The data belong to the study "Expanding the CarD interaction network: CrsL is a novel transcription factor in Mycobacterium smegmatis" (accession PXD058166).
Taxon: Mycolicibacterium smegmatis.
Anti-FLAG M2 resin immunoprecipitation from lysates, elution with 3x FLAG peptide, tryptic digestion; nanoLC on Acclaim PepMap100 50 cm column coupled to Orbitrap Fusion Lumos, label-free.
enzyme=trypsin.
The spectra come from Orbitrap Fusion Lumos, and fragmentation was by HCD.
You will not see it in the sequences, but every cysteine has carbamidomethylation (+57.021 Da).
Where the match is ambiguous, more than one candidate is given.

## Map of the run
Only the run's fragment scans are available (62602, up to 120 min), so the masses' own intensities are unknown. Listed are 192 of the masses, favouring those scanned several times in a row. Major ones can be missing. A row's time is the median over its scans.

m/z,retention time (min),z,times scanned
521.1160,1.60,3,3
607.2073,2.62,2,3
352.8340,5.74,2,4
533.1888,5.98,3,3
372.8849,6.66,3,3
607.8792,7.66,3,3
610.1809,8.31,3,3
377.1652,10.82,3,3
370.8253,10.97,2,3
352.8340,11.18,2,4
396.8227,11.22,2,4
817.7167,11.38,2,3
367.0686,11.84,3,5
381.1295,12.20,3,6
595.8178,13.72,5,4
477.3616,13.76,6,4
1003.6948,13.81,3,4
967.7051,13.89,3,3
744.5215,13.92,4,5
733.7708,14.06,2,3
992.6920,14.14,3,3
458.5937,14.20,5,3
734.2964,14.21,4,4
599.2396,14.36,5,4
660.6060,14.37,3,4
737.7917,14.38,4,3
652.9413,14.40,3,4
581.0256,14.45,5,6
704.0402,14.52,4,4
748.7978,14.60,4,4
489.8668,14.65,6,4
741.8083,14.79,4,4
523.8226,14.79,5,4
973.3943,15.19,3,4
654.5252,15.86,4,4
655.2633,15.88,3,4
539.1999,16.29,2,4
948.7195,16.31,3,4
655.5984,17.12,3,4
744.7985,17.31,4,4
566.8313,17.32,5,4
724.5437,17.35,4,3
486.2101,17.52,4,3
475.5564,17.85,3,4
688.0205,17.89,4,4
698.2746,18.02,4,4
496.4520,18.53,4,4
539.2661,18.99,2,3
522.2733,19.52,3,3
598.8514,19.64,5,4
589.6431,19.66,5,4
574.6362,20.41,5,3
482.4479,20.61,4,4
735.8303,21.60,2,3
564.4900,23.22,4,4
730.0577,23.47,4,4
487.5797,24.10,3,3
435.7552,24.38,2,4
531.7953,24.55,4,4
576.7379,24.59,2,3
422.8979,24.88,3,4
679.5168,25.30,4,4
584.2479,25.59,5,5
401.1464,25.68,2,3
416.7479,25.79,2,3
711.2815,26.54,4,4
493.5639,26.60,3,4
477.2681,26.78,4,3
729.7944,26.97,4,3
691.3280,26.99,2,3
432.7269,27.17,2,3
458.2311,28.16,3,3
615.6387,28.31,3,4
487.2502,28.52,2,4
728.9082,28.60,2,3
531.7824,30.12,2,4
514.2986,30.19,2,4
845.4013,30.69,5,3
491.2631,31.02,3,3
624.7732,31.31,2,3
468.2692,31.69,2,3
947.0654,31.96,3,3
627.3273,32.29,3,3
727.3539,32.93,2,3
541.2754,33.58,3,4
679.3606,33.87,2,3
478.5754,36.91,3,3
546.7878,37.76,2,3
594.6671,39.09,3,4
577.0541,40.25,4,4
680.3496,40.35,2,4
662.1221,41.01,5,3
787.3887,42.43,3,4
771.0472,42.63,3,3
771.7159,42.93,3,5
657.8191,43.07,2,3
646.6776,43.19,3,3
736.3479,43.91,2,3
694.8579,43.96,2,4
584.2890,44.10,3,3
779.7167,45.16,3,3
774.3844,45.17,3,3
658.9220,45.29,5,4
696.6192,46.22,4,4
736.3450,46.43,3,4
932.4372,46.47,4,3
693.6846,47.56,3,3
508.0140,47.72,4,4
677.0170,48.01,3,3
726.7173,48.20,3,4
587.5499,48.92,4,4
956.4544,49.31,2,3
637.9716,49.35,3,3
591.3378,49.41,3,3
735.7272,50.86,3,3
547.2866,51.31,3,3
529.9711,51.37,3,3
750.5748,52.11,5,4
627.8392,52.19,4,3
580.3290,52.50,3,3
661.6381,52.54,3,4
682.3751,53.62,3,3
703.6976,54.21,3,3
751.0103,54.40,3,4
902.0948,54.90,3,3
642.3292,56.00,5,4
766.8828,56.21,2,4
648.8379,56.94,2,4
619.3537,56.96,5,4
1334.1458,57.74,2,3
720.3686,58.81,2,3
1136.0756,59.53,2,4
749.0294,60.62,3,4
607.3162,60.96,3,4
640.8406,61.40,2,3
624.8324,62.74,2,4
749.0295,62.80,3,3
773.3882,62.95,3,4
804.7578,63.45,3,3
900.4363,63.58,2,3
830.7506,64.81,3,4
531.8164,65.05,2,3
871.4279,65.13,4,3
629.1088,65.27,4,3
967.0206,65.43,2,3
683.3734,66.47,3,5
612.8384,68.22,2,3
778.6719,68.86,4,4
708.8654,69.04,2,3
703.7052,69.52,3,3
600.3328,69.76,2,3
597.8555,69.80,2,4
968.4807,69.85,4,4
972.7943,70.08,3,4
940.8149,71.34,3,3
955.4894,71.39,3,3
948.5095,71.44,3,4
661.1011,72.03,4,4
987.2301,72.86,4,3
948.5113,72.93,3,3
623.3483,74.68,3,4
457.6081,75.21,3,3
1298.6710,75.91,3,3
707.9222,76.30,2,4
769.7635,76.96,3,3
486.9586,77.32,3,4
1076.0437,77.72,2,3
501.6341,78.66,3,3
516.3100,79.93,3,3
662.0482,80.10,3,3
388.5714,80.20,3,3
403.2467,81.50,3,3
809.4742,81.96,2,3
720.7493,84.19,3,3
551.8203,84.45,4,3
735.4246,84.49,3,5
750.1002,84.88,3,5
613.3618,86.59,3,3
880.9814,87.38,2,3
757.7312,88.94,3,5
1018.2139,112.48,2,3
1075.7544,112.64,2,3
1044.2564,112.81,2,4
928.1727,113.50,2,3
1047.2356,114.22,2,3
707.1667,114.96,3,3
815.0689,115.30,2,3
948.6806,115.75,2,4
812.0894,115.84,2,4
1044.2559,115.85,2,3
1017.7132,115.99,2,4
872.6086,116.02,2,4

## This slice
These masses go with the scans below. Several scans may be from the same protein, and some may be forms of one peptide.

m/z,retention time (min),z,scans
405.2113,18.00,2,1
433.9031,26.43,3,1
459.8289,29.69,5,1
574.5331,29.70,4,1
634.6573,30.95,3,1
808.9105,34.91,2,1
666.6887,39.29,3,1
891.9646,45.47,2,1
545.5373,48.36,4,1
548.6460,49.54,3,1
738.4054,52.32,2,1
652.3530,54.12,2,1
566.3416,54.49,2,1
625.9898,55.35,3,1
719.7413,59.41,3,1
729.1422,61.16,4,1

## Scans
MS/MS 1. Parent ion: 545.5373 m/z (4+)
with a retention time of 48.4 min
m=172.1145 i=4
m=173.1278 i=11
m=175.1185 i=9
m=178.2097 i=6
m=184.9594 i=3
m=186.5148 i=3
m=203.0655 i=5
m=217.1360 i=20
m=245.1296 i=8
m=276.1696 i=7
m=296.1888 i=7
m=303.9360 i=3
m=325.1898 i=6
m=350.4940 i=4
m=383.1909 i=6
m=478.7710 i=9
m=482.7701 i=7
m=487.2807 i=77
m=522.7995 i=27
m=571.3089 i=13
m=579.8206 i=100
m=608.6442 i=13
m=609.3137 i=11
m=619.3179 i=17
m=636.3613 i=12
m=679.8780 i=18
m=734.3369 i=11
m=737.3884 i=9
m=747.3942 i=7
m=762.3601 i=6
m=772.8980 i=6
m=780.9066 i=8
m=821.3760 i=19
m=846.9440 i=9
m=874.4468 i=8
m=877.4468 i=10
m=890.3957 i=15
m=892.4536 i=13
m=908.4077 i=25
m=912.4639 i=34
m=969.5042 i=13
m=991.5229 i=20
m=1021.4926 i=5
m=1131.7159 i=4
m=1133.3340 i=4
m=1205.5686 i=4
Candidate: FRDSISDSLNAPGIDLFRR - almost certain
From: ATP-dependent RNA helicase DeaD (deaD, A0R2A4)
Labelled peaks:
m/z 175.1185: y1
m/z 296.1888: y4++
m/z 487.2807: y8++
m/z 325.1898: y8+++
m/z 522.7995: y9++
m/z 579.8206: y10++
m/z 636.3613: y11++
m/z 679.8780: y12++
m/z 737.3884: y13++
m/z 780.9066: y14++
m/z 619.3179: b5
m/z 821.3760: b7
m/z 908.4077: b8
m/z 1021.4926: b9
m/z 478.7710: y8-NH3++
m/z 571.3089: y10-NH3++
m/z 890.3957: b8-H2O
m/z 203.0655: internal DS
m/z 383.1909: internal PGID

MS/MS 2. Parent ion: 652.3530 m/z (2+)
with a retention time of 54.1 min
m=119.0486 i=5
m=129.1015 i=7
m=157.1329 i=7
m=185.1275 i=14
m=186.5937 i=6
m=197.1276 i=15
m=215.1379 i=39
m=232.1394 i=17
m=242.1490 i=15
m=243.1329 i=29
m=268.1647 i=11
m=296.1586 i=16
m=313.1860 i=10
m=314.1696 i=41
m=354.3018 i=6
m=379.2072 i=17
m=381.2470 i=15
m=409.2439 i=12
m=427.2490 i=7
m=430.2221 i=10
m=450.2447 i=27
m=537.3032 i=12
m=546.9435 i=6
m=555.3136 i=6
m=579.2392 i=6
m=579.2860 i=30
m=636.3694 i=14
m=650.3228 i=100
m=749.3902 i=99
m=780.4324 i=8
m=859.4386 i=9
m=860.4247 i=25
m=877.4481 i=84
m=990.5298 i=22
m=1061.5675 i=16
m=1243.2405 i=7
Candidate: ELALQVAEAFGR - almost certain
From: ATP-dependent RNA helicase DeaD (deaD, A0R2A4)
Labelled peaks:
m/z 232.1394: y2
m/z 379.2072: y3
m/z 450.2447: y4
m/z 579.2860: y5
m/z 650.3228: y6
m/z 749.3902: y7
m/z 877.4481: y8
m/z 990.5298: y9
m/z 1061.5675: y10
m/z 243.1329: b2
m/z 314.1696: b3
m/z 427.2490: b4
m/z 555.3136: b5
m/z 859.4386: y8-H2O
m/z 860.4247: y8-NH3
m/z 430.2221: y8-H2O++
m/z 296.1586: b3-H2O
m/z 409.2439: b4-H2O
m/z 537.3032: b5-H2O
m/z 636.3694: b6-H2O
m/z 215.1379: a2
m/z 157.1329: internal LA-CO
m/z 185.1275: internal LA
m/z 242.1490: internal LQ
m/z 313.1860: internal ALQ

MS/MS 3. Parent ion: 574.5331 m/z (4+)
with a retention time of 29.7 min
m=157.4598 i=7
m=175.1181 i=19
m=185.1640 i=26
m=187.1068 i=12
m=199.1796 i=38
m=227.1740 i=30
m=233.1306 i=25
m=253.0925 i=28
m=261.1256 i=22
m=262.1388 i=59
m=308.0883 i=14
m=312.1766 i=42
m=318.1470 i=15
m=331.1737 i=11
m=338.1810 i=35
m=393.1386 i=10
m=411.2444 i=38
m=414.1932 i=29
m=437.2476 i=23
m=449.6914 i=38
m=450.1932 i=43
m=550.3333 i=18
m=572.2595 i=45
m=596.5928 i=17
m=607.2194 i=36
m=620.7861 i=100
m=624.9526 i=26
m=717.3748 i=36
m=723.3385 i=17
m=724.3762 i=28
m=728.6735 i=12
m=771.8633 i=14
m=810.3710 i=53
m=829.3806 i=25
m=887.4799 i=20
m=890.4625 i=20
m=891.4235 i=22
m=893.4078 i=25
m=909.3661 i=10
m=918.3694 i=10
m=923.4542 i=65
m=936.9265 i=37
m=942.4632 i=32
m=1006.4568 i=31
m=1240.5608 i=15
Candidate: ISHVINYDIPHDTESYVHR - almost certain
From: ATP-dependent RNA helicase DeaD (deaD, A0R2A4)
Labelled peaks:
m/z 175.1181: y1
m/z 312.1766: y2
m/z 411.2444: y3
m/z 331.1737: y5++
m/z 891.4235: y7
m/z 1006.4568: y8
m/z 572.2595: y9++
m/z 1240.5608: y10
m/z 620.7861: y10++
m/z 414.1932: y10+++
m/z 338.1810: b3
m/z 437.2476: b4
m/z 550.3333: b5
m/z 942.4632: b8
m/z 393.1386: internal NYD

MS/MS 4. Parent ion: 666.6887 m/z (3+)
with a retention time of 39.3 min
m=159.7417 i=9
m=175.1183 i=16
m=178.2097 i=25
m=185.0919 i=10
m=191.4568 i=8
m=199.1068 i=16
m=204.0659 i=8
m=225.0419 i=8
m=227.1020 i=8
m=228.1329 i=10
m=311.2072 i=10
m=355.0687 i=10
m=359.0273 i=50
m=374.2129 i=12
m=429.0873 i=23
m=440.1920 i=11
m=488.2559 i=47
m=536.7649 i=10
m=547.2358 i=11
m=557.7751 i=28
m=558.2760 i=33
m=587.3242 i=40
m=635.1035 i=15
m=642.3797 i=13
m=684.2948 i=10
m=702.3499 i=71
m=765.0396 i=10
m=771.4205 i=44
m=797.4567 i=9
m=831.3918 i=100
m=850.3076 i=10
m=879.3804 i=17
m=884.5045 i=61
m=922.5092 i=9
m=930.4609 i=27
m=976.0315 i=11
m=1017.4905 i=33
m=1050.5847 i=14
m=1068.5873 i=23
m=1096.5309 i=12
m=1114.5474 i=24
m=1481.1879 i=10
Candidate: SKLIEAELPSVEDVNAQR - almost certain
From: ATP-dependent RNA helicase DeaD (deaD, A0R2A4)
Labelled peaks:
m/z 175.1183: y1
m/z 374.2129: y3
m/z 488.2559: y4
m/z 587.3242: y5
m/z 702.3499: y6
m/z 831.3918: y7
m/z 930.4609: y8
m/z 1017.4905: y9
m/z 1114.5474: y10
m/z 557.7751: y10++
m/z 642.3797: b6
m/z 771.4205: b7
m/z 884.5045: b8
m/z 1068.5873: b10
m/z 1096.5309: y10-H2O
m/z 199.1068: b2-NH3
m/z 311.2072: b3-H2O
m/z 1050.5847: b10-H2O
m/z 185.0919: internal PS
m/z 558.2760: y10++ isotope

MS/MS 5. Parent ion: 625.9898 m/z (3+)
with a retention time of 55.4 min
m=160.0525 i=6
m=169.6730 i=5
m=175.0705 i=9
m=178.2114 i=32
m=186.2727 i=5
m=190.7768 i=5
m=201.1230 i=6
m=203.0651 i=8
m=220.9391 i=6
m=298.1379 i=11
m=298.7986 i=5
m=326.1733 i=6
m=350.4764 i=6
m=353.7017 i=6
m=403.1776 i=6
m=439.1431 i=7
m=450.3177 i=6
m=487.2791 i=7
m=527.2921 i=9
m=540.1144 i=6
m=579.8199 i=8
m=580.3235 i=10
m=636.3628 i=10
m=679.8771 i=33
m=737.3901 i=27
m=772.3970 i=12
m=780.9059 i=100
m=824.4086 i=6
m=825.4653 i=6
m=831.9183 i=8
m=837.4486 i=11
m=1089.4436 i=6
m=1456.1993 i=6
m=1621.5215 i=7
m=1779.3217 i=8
Relative to scan 1, the neutral mass is about 303.17 Da lighter. Recurring here: scan 1's y8++, y10++, y11++, y12++, y13++ and y14++.
Candidate: DSISDSLNAPGIDLFRR - almost certain
From: ATP-dependent RNA helicase DeaD (deaD, A0R2A4)
Labelled peaks:
m/z 353.7017: y5++
m/z 487.2791: y8++
m/z 579.8199: y10++
m/z 636.3628: y11++
m/z 679.8771: y12++
m/z 737.3901: y13++
m/z 780.9059: y14++
m/z 837.4486: y15++
m/z 203.0651: b2
m/z 403.1776: b4
m/z 772.3970: y14-NH3++
m/z 298.1379: b3-H2O
m/z 175.0705: a2
m/z 201.1230: internal SI
m/z 580.3235: y10++ isotope

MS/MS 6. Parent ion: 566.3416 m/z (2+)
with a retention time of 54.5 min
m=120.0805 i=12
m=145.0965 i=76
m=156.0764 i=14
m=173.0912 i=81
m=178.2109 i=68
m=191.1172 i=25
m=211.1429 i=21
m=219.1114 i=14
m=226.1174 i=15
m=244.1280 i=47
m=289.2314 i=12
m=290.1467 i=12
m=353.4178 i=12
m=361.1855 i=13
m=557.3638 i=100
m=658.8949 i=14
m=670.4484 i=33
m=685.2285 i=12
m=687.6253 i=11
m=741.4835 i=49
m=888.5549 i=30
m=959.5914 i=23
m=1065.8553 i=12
Candidate: TAAFAIPILSK - almost certain
From: ATP-dependent RNA helicase DeaD (deaD, A0R2A4)
Labelled peaks:
m/z 557.3638: y5
m/z 670.4484: y6
m/z 741.4835: y7
m/z 888.5549: y8
m/z 959.5914: y9
m/z 173.0912: b2
m/z 244.1280: b3
m/z 226.1174: b3-H2O
m/z 145.0965: a2
m/z 191.1172: internal AF-CO
m/z 211.1429: internal IP
m/z 219.1114: internal AF
m/z 290.1467: internal AAF
m/z 361.1855: internal AAFA
m/z 120.0805: Imm-F

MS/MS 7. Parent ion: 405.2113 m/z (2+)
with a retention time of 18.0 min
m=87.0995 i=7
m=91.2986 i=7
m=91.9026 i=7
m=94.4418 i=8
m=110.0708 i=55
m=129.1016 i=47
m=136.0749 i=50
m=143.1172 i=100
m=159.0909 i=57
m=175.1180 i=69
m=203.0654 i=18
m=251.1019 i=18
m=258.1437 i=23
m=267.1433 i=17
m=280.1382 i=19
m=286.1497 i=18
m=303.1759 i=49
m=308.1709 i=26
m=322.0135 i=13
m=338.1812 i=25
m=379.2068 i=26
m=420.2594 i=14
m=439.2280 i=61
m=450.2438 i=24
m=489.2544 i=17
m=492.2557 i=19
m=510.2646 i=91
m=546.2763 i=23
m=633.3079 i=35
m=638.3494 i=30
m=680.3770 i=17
Candidate: EGLATYR - highly likely
From: ATP-dependent RNA helicase DeaD (deaD, A0R2A4)
Labelled peaks:
m/z 175.1180: y1
m/z 338.1812: y2
m/z 439.2280: y3
m/z 510.2646: y4
m/z 492.2557: y4-H2O
m/z 303.1759: y5-H2O++
m/z 136.0749: Imm-Y

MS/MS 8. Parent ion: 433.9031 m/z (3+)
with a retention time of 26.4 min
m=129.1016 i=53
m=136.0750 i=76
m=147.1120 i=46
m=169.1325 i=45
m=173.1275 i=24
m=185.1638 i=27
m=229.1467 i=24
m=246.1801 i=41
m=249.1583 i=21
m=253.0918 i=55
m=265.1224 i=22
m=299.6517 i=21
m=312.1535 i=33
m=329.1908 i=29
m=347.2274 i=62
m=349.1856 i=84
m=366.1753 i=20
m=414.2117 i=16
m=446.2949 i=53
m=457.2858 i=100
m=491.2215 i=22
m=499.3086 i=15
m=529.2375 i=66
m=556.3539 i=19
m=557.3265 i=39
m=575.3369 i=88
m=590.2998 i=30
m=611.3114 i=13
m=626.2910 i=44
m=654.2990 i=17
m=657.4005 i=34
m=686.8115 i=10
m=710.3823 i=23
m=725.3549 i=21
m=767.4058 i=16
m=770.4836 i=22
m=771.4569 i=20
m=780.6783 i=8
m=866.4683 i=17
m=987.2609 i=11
Candidate: YLHDPVEVTVK - almost certain
From: ATP-dependent RNA helicase DeaD (deaD, A0R2A4)
Labelled peaks:
m/z 147.1120: y1
m/z 246.1801: y2
m/z 347.2274: y3
m/z 446.2949: y4
m/z 575.3369: y5
m/z 771.4569: y7
m/z 414.2117: b3
m/z 529.2375: b4
m/z 265.1224: b4++
m/z 626.2910: b5
m/z 725.3549: b6
m/z 129.1016: y1-H2O
m/z 557.3265: y5-H2O
m/z 329.1908: y6-NH3++
m/z 249.1583: a2
m/z 253.0918: internal HD
m/z 312.1535: internal DPV
m/z 366.1753: internal LHD
m/z 136.0750: Imm-Y
Probable second peptide in the scan: VGVGGDKGPVVLTVPGRK/4 at m/z 434.51, with y4 457.2858, y5 556.3539, y6 657.4005, b9 767.4058, y7 770.4836, b10 866.4683

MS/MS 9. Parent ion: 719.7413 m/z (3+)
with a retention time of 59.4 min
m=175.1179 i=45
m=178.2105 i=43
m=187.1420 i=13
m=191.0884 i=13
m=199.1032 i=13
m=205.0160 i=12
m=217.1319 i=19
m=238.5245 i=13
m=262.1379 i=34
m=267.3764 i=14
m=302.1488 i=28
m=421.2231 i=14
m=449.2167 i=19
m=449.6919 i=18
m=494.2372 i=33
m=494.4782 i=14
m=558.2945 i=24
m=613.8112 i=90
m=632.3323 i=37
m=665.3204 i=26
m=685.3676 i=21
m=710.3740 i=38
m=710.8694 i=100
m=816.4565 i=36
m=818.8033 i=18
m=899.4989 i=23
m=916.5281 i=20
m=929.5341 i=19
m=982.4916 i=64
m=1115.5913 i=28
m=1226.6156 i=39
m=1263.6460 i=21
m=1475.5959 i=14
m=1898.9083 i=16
Candidate: TISALKDGTIDILIATDVAAR - highly likely
From: ATP-dependent RNA helicase DeaD (deaD, A0R2A4)
Labelled peaks:
m/z 175.1179: y1
m/z 632.3323: y6
m/z 816.4565: y8
m/z 929.5341: y9
m/z 1115.5913: b11
m/z 558.2945: b11++
m/z 685.3676: y7-H2O
m/z 187.1420: a2

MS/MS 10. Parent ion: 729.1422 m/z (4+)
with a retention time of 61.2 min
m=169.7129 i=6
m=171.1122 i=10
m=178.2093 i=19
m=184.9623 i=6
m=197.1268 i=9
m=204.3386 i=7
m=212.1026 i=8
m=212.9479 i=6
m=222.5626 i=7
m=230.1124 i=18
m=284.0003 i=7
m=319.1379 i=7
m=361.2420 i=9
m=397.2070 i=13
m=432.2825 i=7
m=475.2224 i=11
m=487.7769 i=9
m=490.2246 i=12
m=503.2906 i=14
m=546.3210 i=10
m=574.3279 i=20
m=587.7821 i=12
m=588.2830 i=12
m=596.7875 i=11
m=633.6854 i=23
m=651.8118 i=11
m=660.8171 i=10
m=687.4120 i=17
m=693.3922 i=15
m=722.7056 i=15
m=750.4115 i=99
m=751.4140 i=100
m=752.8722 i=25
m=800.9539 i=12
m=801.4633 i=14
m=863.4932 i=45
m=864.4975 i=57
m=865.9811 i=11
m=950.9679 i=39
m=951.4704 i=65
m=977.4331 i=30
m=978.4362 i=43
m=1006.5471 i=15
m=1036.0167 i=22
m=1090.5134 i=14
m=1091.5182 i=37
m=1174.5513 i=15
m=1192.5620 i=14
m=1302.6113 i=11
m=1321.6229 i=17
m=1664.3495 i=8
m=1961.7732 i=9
Candidate: RLIEDYERESNVPLADIAAALAVQTR - about even
From: ATP-dependent RNA helicase DeaD (deaD, A0R2A4), if the peptide is right
Labelled peaks:
m/z 503.2906: y4
m/z 574.3279: y5
m/z 687.4120: y6
m/z 752.8722: b12++
m/z 950.9679: b16++
m/z 951.4704: b16++ isotope
Probable second peptide in the scan: IGEYYHDVLTQLGFNATLK/3 at m/z 728.05, with b2 171.1122, y3 361.2420, y4 432.2825, y5 546.3210, y6 693.3922, y7 750.4115, y8 863.4932, b8 977.4331, b9 1090.5134

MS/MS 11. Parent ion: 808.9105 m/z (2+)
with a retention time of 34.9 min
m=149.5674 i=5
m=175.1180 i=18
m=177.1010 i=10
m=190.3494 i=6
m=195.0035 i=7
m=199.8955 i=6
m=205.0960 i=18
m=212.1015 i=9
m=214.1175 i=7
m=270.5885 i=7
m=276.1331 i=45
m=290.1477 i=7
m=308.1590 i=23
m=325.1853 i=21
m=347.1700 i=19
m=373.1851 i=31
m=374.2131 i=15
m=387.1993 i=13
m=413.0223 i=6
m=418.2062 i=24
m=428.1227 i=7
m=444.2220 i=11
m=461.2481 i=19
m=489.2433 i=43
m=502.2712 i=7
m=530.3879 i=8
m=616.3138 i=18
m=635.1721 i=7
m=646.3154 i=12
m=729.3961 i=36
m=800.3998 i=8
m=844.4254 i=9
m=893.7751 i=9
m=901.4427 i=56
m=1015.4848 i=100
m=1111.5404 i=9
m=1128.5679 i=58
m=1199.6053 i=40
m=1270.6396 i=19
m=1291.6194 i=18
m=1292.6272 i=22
Candidate: GFAAAAINGDINQAQR - almost certain
From: ATP-dependent RNA helicase DeaD (deaD, A0R2A4)
Labelled peaks:
m/z 175.1180: y1
m/z 374.2131: y3
m/z 502.2712: y4
m/z 616.3138: y5
m/z 729.3961: y6
m/z 844.4254: y7
m/z 901.4427: y8
m/z 1015.4848: y9
m/z 1128.5679: y10
m/z 1199.6053: y11
m/z 1270.6396: y12
m/z 205.0960: b2
m/z 276.1331: b3
m/z 347.1700: b4
m/z 418.2062: b5
m/z 489.2433: b6
m/z 1111.5404: y10-NH3
m/z 177.1010: a2
m/z 461.2481: a6
m/z 800.3998: parent-NH3++
m/z 214.1175: internal AAA
m/z 290.1477: internal FAA

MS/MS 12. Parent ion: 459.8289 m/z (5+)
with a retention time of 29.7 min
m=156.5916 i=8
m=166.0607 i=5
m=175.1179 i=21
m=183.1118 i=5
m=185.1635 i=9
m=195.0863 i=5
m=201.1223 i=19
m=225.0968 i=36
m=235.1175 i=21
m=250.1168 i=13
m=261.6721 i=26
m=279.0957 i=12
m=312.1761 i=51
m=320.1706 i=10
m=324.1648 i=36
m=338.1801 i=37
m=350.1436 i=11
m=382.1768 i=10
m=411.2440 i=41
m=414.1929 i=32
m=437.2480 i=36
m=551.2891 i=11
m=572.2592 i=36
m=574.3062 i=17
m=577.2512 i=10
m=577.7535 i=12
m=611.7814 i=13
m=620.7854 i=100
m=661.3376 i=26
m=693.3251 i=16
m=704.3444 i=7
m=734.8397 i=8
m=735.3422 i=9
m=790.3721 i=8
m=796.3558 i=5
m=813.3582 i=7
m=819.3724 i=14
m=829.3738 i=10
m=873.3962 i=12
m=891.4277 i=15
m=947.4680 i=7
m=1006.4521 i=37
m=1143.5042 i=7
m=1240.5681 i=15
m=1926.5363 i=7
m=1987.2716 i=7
The same neutral mass as scan 3, at another charge and at about the same time. The peaks in common include that scan's y2, y3, y7, y8, y9++, y10, y10++ and y10+++.
Candidate: ISHVINYDIPHDTESYVHR - almost certain
From: ATP-dependent RNA helicase DeaD (deaD, A0R2A4)
Labelled peaks:
m/z 175.1179: y1
m/z 312.1761: y2
m/z 156.5916: y2++
m/z 411.2440: y3
m/z 574.3062: y4
m/z 661.3376: y5
m/z 790.3721: y6
m/z 891.4277: y7
m/z 1006.4521: y8
m/z 1143.5042: y9
m/z 572.2592: y9++
m/z 1240.5681: y10
m/z 620.7854: y10++
m/z 414.1929: y10+++
m/z 734.8397: y12++
m/z 873.3962: y14++
m/z 201.1223: b2
m/z 338.1801: b3
m/z 437.2480: b4
m/z 611.7814: y10-H2O++
m/z 183.1118: b2-H2O
m/z 320.1706: b3-H2O
m/z 225.0968: internal SH
m/z 235.1175: internal PH
m/z 279.0957: internal YD
m/z 324.1648: internal SHV
m/z 350.1436: internal PHD
m/z 735.3422: y12++ isotope

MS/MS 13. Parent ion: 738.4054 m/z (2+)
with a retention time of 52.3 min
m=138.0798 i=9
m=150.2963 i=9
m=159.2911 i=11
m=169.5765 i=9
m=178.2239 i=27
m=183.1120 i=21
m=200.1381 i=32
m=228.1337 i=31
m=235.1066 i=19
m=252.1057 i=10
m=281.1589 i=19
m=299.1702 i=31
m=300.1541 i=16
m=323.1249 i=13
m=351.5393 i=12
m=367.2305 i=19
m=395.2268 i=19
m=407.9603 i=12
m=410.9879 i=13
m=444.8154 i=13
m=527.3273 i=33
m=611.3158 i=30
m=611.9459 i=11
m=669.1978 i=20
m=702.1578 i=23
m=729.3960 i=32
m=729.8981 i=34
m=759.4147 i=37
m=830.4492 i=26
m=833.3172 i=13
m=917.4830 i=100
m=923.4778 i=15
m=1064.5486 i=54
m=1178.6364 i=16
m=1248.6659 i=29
Candidate: QVALFSATMPAAIR - almost certain
From: ATP-dependent RNA helicase DeaD (deaD, A0R2A4)
Labelled peaks:
m/z 527.3273: y5
m/z 759.4147: y7
m/z 830.4492: y8
m/z 917.4830: y9
m/z 1064.5486: y10
m/z 1248.6659: y12
m/z 228.1337: b2
m/z 299.1702: b3
m/z 281.1589: b3-H2O
m/z 395.2268: b4-NH3
m/z 200.1381: a2
m/z 729.3960: parent-H2O++
m/z 235.1066: internal FS
m/z 729.8981: parent-H2O++ isotope

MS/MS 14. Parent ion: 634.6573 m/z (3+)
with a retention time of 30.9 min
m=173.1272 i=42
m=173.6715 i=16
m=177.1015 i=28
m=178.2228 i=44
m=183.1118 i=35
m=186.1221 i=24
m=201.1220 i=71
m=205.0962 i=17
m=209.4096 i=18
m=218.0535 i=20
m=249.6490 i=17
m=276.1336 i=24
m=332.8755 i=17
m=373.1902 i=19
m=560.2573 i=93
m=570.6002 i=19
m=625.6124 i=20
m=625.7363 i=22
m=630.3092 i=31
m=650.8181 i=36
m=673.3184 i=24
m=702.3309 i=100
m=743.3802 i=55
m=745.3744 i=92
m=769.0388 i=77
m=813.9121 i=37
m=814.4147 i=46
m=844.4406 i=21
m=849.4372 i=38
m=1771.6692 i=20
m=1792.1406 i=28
Candidate: GFAAAAINGDINQAQRER - about even
From: ATP-dependent RNA helicase DeaD (deaD, A0R2A4), if the peptide is right
Labelled peaks:
m/z 650.8181: y11++
m/z 813.9121: y15++
m/z 849.4372: y16++
m/z 205.0962: b2
m/z 276.1336: b3
m/z 177.1015: a2
m/z 814.4147: y15++ isotope

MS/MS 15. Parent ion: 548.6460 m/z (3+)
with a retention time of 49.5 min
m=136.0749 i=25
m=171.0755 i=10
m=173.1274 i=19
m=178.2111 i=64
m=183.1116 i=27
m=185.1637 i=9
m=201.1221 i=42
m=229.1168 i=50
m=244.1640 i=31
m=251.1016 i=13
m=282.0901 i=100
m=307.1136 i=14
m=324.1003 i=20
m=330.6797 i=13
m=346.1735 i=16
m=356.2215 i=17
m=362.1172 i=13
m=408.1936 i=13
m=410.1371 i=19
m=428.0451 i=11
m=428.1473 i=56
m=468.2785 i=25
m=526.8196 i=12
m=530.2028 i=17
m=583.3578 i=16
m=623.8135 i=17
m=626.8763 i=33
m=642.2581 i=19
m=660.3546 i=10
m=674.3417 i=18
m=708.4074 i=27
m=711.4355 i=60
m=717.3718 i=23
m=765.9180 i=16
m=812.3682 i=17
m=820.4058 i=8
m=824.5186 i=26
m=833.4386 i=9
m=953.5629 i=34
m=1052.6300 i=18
Candidate: LDYSLVELPEKLPK - almost certain
From: ATP-dependent RNA helicase DeaD (deaD, A0R2A4)
Labelled peaks:
m/z 244.1640: y2
m/z 711.4355: y6
m/z 356.2215: y6++
m/z 824.5186: y7
m/z 953.5629: y8
m/z 1052.6300: y9
m/z 526.8196: y9++
m/z 583.3578: y10++
m/z 626.8763: y11++
m/z 708.4074: y12++
m/z 765.9180: y13++
m/z 229.1168: b2
m/z 820.4058: b7
m/z 468.2785: y8-H2O++
m/z 201.1221: a2
m/z 251.1016: internal YS
m/z 136.0749: Imm-Y

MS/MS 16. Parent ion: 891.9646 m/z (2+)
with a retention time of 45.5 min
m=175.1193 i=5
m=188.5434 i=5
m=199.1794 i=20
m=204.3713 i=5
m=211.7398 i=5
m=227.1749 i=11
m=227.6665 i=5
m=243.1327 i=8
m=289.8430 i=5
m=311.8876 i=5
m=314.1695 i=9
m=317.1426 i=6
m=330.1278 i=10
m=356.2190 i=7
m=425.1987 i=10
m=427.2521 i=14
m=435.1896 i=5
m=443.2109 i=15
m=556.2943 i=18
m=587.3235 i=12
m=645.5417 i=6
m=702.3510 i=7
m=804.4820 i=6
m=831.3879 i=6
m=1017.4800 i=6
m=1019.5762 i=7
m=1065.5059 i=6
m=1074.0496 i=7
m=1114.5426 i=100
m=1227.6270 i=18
Against scan 4, the neutral mass is about 215.13 Da lighter. The peaks in common include scan 4's y1, y5, y6, y7, y9 and y10. Moved by the same mass: scan 4's b6 to 427.2521 (b4 here), b7 to 556.2943 (b5 here).
Candidate: LIEAELPSVEDVNAQR - almost certain
From: ATP-dependent RNA helicase DeaD (deaD, A0R2A4)
Labelled peaks:
m/z 175.1193: y1
m/z 587.3235: y5
m/z 702.3510: y6
m/z 831.3879: y7
m/z 1017.4800: y9
m/z 1114.5426: y10
m/z 1227.6270: y11
m/z 227.1749: b2
m/z 356.2190: b3
m/z 427.2521: b4
m/z 556.2943: b5
m/z 199.1794: a2
m/z 243.1327: internal IE
m/z 314.1695: internal IEA
m/z 330.1278: internal EAE
m/z 443.2109: internal IEAE

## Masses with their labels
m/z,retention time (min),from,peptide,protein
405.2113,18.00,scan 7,EGLATYR,deaD
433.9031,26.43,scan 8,YLHDPVEVTVK,deaD
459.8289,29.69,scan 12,ISHVINYDIPHDTESYVHR,deaD
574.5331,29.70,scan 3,ISHVINYDIPHDTESYVHR,deaD
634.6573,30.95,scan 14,GFAAAAINGDINQAQRER (uncertain),"deaD, if the peptide is right"
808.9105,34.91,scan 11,GFAAAAINGDINQAQR,deaD
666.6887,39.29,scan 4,SKLIEAELPSVEDVNAQR,deaD
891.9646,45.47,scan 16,LIEAELPSVEDVNAQR,deaD
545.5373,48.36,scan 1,FRDSISDSLNAPGIDLFRR,deaD
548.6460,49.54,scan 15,LDYSLVELPEKLPK,deaD
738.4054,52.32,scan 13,QVALFSATMPAAIR,deaD
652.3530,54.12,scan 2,ELALQVAEAFGR,deaD
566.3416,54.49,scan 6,TAAFAIPILSK,deaD
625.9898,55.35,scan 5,DSISDSLNAPGIDLFRR,deaD
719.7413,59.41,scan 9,TISALKDGTIDILIATDVAAR,deaD
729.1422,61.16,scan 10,RLIEDYERESNVPLADIAAALAVQTR (uncertain),"deaD, if the peptide is right"

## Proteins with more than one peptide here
- Scans 1, 2, 3, 4, 5, 6, 7, 8, 9, 11, 12, 13, 15 and 16: 13 peptides of ATP-dependent RNA helicase DeaD (deaD, A0R2A4). These scans cover residues 72-82, 100-111, 197-210, 216-226, 284-299, 302-322, 329-347, 381-398, 402-420, 483-489 and 525-538 of its 581 residues. Scans 10 and 14 may belong here too.